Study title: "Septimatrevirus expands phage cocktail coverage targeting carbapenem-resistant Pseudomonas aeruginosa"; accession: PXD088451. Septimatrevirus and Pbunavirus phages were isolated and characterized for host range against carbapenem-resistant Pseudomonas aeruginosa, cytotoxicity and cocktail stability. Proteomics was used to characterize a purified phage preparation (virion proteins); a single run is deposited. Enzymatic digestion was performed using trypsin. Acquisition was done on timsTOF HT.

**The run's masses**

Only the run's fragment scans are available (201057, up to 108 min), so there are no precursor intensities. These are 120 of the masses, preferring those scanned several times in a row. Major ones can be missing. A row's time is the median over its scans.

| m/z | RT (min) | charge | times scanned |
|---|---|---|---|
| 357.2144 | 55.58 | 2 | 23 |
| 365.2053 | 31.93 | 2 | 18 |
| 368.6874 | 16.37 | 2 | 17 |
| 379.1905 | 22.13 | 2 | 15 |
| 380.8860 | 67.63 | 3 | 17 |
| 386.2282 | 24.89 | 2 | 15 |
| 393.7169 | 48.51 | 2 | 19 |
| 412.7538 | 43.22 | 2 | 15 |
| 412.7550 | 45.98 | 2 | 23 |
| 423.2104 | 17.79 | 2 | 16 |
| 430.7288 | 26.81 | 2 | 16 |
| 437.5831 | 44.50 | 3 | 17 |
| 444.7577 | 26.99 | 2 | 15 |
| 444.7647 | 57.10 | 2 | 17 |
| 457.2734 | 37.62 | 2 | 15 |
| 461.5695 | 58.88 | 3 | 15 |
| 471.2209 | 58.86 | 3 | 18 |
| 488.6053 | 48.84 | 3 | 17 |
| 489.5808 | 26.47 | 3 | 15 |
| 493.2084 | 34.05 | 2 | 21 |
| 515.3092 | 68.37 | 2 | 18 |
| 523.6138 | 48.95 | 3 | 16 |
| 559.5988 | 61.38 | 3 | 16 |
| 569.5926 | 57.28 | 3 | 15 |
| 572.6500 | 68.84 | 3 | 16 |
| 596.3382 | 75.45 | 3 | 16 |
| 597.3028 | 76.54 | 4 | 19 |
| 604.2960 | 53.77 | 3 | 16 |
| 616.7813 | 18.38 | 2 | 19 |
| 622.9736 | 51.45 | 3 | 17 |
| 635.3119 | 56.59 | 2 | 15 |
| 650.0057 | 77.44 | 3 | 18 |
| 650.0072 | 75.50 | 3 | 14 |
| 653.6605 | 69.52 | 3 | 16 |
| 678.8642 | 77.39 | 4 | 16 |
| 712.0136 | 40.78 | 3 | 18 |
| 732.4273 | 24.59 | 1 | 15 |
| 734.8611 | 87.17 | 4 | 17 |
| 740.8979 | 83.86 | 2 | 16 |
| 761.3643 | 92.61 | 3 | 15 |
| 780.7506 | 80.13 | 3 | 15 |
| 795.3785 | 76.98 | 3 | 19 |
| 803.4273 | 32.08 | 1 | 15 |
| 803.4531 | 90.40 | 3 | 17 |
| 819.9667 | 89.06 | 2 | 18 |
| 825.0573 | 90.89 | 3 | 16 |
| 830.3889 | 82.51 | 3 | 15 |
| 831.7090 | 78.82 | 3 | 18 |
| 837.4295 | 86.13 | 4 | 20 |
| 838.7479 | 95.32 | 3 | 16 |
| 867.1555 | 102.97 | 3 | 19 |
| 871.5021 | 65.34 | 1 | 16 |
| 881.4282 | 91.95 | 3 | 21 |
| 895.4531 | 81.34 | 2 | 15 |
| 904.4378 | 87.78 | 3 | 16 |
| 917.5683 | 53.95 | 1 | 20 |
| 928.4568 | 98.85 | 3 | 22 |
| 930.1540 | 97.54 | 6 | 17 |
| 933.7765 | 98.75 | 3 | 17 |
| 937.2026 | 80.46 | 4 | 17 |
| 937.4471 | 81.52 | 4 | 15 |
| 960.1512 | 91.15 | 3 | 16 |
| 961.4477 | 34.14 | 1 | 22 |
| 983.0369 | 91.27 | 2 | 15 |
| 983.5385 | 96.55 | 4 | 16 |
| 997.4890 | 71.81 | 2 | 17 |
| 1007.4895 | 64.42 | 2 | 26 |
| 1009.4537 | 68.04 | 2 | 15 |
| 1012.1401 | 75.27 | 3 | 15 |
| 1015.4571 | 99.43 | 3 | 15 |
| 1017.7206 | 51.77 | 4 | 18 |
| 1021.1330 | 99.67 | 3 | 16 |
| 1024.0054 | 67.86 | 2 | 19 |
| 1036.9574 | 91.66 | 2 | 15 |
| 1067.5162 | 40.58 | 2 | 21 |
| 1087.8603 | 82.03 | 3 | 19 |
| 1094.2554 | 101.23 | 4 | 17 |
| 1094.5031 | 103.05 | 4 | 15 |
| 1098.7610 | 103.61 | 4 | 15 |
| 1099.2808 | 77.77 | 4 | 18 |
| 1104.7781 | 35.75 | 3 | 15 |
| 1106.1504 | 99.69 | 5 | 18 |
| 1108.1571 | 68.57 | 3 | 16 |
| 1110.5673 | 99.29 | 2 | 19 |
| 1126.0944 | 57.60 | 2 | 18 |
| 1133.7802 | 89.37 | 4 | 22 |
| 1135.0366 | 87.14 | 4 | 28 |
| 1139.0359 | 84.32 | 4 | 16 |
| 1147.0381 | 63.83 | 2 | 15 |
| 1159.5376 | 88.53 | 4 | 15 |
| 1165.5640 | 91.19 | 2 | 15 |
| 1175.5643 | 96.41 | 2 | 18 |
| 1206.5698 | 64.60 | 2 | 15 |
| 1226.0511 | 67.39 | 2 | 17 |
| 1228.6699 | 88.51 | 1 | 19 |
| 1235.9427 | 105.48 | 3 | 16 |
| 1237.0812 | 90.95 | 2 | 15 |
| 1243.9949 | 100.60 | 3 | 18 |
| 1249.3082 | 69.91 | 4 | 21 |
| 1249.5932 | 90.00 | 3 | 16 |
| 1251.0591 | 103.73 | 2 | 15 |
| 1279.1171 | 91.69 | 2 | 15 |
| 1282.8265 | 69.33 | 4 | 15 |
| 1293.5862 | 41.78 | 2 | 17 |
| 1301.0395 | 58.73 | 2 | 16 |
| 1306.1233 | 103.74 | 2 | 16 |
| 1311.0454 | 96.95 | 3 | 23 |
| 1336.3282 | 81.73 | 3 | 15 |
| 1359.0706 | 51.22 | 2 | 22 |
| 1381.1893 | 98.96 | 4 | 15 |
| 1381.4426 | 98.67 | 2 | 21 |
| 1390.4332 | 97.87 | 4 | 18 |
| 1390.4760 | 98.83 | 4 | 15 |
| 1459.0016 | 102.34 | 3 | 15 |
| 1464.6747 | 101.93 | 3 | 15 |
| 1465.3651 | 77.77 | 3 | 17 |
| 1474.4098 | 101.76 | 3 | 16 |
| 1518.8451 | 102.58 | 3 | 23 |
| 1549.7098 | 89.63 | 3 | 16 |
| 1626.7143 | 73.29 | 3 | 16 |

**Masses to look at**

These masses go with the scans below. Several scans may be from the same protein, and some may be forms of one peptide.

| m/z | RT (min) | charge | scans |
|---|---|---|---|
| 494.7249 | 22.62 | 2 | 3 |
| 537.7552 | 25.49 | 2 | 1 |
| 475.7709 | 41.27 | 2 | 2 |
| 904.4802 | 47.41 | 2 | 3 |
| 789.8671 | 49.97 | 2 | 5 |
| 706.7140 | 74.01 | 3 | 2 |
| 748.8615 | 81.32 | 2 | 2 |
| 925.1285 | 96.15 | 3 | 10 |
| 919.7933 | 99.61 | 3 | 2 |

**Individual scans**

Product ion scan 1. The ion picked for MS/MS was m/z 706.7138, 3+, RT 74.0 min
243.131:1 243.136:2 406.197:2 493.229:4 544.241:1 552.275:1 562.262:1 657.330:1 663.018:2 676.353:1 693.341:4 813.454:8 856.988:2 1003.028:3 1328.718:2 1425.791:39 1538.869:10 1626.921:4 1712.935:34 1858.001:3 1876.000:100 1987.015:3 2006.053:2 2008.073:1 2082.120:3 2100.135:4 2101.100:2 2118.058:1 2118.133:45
Likeliest peptide: LEYSSLPWAERPVLVSSGK (confidence 90%)
Peaks accounted for: 1425.79 y13, 1538.87 y14, 813.45 y15²⁺, 1712.94 y16, 1876.00 y17, 1003.03 y18²⁺, 243.14 b2, 406.20 b3, 493.23 b4, 693.34 b6, 1858.00 y17-H2O, 1987.02 y18-H2O, 2118.13 precursor

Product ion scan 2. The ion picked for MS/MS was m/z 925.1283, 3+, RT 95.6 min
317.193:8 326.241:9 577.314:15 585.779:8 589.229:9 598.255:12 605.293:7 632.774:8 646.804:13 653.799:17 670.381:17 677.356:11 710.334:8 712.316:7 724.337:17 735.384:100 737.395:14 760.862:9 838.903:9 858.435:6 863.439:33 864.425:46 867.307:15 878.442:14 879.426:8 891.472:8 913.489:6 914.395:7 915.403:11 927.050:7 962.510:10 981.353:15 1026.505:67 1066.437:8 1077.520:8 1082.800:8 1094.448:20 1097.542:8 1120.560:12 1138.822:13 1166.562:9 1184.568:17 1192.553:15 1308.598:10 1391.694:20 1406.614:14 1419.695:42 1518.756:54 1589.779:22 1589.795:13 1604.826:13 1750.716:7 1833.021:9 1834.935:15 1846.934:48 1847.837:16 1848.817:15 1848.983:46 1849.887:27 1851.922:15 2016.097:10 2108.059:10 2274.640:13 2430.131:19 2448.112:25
Likeliest peptide: LLVPFDNDYDNIVASAYQGTLM[+15.9949]AAR (confidence 99%)
Peaks accounted for: 317.19 y3, 577.31 y5, 735.38 y7, 863.44 y8, 1026.51 y9, 1097.54 y10, 1184.57 y11, 2448.11 y22, 326.24 b3, 1077.52 b9, 1192.55 b10, 1419.70 b12, 1518.76 b13, 1589.78 b14, 962.51 y9-CH4SO, 1166.56 y11-H2O, 2430.13 y22-H2O, 589.23 internal PFDND

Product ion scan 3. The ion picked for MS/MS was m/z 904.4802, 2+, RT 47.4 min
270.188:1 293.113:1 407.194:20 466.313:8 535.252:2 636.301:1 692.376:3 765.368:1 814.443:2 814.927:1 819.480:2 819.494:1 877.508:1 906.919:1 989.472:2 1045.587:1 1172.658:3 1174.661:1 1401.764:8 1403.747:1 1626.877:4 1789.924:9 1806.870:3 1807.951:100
Likeliest peptide: LRPVPGAQGPAQTQPQY (confidence 90%)
Peaks accounted for: 407.19 y3, 535.25 y4, 636.30 y5, 989.47 y9, 466.31 b4, 819.48 b8, 1172.66 b12, 1401.76 b14, 1626.88 b16, 293.11 y2-NH3, 692.38 b14-H2O²⁺, 1807.95 precursor

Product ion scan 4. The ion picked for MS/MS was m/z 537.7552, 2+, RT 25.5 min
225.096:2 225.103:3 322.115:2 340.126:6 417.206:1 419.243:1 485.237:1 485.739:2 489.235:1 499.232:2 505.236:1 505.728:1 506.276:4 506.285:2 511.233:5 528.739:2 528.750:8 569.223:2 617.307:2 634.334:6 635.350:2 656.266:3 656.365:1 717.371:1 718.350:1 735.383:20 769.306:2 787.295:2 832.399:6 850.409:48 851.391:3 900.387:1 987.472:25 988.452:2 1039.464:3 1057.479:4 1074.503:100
Likeliest peptide: SHDTQSMIR (confidence 99%)
Peaks accounted for: 419.24 y3, 506.28 y4, 634.33 y5, 735.38 y6, 850.41 y7, 987.47 y8, 225.10 b2, 340.13 b3, 656.27 b6, 787.30 b7, 900.39 b8, 617.31 y5-NH3, 717.37 y6-H2O, 718.35 y6-NH3, 832.40 y7-H2O, 485.24 y8-H2O²⁺, 322.12 b3-H2O, 528.75 precursor-H2O²⁺, 1074.50 precursor

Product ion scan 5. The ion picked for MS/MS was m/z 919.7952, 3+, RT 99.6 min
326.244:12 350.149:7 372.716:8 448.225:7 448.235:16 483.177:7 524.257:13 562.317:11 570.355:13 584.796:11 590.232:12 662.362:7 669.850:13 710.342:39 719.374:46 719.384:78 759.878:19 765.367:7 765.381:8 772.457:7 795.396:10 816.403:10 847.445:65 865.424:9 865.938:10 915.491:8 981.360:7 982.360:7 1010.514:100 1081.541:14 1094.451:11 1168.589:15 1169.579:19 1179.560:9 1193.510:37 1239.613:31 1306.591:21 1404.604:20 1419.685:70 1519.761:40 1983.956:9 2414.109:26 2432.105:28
Compared with scan 2, the neutral mass is about 16.00 Da lighter. Shared peaks include scan 2's b3 and b12. Moved by the same mass: that scan's y7 to 719.38, y8 to 847.45, y9 to 1010.51, y10 to 1081.54, y11 to 1168.59.
Likeliest peptide: LLVPFDNDYDNIVASAYQGTLMAAR (confidence 99%)
Peaks accounted for: 448.24 y4, 662.36 y6, 719.38 y7, 847.45 y8, 1010.51 y9, 1081.54 y10, 1168.59 y11, 584.80 y11²⁺, 1239.61 y12, 669.85 y13²⁺, 2432.11 y22, 326.24 b3, 570.36 b5, 1306.59 b11, 1419.69 b12, 2414.11 y22-H2O

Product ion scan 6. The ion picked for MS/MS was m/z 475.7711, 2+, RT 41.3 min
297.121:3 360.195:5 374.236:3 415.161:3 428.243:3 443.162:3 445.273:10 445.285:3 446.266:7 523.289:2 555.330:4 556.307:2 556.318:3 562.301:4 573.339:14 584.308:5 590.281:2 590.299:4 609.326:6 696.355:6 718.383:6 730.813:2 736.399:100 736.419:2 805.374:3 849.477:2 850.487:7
Likeliest peptide: TLYQANLK (confidence 99%)
Peaks accounted for: 374.24 y3, 445.27 y4, 573.34 y5, 736.40 y6, 849.48 y7, 428.24 y4-NH3, 556.31 y5-NH3, 360.20 b3-H2O

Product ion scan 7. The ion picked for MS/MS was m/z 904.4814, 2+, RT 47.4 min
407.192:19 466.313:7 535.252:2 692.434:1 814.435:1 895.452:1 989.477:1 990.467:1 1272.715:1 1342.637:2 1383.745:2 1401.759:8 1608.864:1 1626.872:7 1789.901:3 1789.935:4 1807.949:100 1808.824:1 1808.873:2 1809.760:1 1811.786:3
The same precursor as scan 3 and at about the same time. Recurring here: that scan's b4, b14, b16, y3, y4 and y9.
Likeliest peptide: LRPVPGAQGPAQTQPQY (confidence 90%)
Peaks accounted for: 407.19 y3, 535.25 y4, 989.48 y9, 1342.64 y13, 466.31 b4, 1401.76 b14, 1626.87 b16, 1383.75 b14-H2O, 1608.86 b16-H2O, 1807.95 precursor

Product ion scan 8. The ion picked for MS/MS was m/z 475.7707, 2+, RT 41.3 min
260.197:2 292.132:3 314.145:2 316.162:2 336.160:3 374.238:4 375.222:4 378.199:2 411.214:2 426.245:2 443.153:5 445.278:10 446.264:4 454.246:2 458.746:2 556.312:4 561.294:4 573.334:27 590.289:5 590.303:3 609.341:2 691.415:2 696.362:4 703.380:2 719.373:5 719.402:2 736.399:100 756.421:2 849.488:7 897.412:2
The same precursor as scan 6 and at about the same time. Shared peaks include scan 6's y3, y4, y5, y6 and y7.
Likeliest peptide: TLYQANLK (confidence 99%)
Peaks accounted for: 260.20 y2, 374.24 y3, 445.28 y4, 573.33 y5, 736.40 y6, 849.49 y7, 378.20 b3, 556.31 y5-NH3, 719.37 y6-NH3, 292.13 internal YQ, 314.15 internal QAN

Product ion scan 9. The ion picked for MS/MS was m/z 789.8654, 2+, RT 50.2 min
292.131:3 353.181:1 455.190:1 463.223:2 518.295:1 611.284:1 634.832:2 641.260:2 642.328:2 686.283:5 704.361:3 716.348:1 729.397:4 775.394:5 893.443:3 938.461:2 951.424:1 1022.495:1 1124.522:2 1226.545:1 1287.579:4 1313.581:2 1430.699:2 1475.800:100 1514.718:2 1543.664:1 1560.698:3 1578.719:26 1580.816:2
Likeliest peptide: YQYGEYAGETLER (confidence 90%)
Peaks accounted for: 518.30 y4, 704.36 y6, 775.39 y7, 938.46 y8, 1124.52 y10, 1287.58 y11, 292.13 b2, 455.19 b3, 641.26 b5, 1578.72 precursor

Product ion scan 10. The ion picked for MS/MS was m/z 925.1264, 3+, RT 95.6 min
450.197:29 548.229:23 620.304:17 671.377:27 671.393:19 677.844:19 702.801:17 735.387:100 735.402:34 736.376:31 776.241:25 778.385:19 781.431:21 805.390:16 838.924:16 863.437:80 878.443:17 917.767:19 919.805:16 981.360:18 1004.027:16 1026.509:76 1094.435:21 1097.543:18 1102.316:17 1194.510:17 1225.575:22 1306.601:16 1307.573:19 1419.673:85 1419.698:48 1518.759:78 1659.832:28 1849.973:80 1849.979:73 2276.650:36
The same precursor as scan 2 and at about the same time. The peaks in common include scan 2's b12, b13, y7, y8, y9 and y10.
Likeliest peptide: LLVPFDNDYDNIVASAYQGTLM[+15.9949]AAR (confidence 90%)
Peaks accounted for: 735.39 y7, 863.44 y8, 1026.51 y9, 1097.54 y10, 677.84 y13²⁺, 1306.60 b11, 1419.67 b12, 1518.76 b13, 781.43 b7-H2O, 450.20 internal SAYQ

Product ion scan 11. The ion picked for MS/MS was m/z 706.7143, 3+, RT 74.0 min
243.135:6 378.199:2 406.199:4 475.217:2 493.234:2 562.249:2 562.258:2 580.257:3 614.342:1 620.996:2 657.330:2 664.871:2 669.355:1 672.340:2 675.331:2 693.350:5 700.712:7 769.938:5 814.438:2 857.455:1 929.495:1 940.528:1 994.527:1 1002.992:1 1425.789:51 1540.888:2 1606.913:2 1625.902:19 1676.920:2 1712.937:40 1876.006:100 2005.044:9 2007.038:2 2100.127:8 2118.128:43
Same precursor as scan 1 and at about the same time. Shared peaks include that scan's b2, b3, b4, b6, y13, y16 and y17.
Likeliest peptide: LEYSSLPWAERPVLVSSGK (confidence 90%)
Peaks accounted for: 378.20 y4, 664.87 y12²⁺, 1425.79 y13, 769.94 y14²⁺, 1625.90 y15, 1712.94 y16, 1876.01 y17, 2005.04 y18, 243.14 b2, 406.20 b3, 493.23 b4, 580.26 b5, 693.35 b6, 929.50 y17-H2O²⁺, 475.22 b4-H2O, 562.25 b5-H2O, 675.33 b6-H2O, 700.71 precursor-H2O³⁺, 2118.13 precursor

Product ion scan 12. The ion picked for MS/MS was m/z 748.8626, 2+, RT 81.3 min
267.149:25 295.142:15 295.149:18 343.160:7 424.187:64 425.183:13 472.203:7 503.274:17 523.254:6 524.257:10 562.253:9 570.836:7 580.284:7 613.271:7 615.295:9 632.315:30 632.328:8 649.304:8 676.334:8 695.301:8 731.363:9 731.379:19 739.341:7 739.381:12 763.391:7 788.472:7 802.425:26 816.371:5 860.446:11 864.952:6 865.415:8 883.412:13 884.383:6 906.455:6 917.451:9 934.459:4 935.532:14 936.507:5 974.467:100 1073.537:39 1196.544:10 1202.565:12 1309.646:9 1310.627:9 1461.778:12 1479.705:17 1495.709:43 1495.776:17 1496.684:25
Likeliest peptide: FFEVGDAVEAAWR (confidence 99%)
Peaks accounted for: 503.27 y4, 632.32 y5, 731.38 y6, 802.43 y7, 917.45 y8, 974.47 y9, 1073.54 y10, 1202.57 y11, 295.14 b2, 424.19 b3, 523.25 b4, 580.28 b5, 695.30 b6, 865.42 b8, 615.30 y5-NH3, 267.15 a2, 343.16 internal VGDA

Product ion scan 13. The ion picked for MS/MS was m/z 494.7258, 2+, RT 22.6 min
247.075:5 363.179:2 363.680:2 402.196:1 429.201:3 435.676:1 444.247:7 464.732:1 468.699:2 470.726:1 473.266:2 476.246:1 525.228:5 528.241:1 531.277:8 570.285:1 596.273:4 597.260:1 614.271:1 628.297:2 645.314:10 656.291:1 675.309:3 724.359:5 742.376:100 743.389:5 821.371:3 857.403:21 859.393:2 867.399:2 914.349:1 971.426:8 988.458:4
Likeliest peptide: MDPNSPEAK (confidence 99%)
Peaks accounted for: 444.25 y4, 531.28 y5, 645.31 y6, 742.38 y7, 857.40 y8, 429.20 y8²⁺, 247.08 b2, 628.30 y6-NH3, 724.36 y7-H2O, 363.18 y7-NH3²⁺, 525.23 internal PNSPE

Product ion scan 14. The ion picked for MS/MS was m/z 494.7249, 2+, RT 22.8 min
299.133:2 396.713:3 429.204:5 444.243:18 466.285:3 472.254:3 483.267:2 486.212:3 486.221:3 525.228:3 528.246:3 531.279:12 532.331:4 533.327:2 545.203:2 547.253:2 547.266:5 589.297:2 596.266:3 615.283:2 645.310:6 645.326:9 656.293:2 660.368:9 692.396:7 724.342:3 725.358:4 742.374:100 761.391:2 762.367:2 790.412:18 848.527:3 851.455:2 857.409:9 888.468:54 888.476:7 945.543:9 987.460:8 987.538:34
The same precursor as scan 13 and at about the same time. Shared peaks include that scan's y4, y5, y6, y7, y8 and y8²⁺.
Likeliest peptide: MDPNSPEAK (confidence 99%)
Peaks accounted for: 444.24 y4, 531.28 y5, 645.33 y6, 742.37 y7, 857.41 y8, 429.20 y8²⁺, 545.20 b5, 486.21 precursor-NH3²⁺, 299.13 internal PNS, 525.23 internal PNSPE, 596.27 internal PNSPEA

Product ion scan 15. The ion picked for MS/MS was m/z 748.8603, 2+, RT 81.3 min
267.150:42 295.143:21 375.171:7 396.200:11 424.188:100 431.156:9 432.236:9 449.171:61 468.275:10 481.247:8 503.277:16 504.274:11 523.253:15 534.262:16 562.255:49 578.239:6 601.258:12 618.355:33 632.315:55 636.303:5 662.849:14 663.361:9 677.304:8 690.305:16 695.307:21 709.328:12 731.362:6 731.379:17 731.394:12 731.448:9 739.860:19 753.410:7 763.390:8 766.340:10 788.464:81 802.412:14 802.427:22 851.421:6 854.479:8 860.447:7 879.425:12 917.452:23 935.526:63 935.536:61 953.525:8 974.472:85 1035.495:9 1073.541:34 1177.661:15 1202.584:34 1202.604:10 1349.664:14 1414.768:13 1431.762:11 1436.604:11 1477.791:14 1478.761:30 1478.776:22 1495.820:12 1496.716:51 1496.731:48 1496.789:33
Same precursor as scan 12 and at about the same time. Shared peaks include scan 12's y4, y5, y6, y7, y8, y9, y10 and y11.
Likeliest peptide: FFEVGDAVEAAWR (confidence 99%)
Peaks accounted for: 432.24 y3, 503.28 y4, 632.32 y5, 731.38 y6, 802.43 y7, 917.45 y8, 974.47 y9, 1073.54 y10, 1202.58 y11, 1349.66 y12, 295.14 b2, 424.19 b3, 523.25 b4, 695.31 b6, 766.34 b7, 677.30 b6-H2O, 267.15 a2, 739.86 precursor-H2O²⁺, 1496.72 precursor
Likely interfering peptide: ATM[+15.9949]EIFGLTTQLR (2+), giving 449.17 b4, 562.26 b5, 618.36 y5, 709.33 b6, 731.45 y6, 788.46 y7, 879.43 b8, 935.54 y8, 1177.66 y10

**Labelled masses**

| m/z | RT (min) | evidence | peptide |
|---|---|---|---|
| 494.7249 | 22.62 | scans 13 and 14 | MDPNSPEAK |
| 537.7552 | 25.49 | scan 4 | SHDTQSMIR |
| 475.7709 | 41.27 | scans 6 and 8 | TLYQANLK |
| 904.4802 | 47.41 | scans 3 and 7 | LRPVPGAQGPAQTQPQY |
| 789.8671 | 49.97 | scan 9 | YQYGEYAGETLER |
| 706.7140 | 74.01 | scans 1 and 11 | LEYSSLPWAERPVLVSSGK |
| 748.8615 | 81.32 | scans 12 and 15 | FFEVGDAVEAAWR |
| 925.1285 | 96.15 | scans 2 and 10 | LLVPFDNDYDNIVASAYQGTLM[+15.9949]AAR |
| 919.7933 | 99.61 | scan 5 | LLVPFDNDYDNIVASAYQGTLMAAR |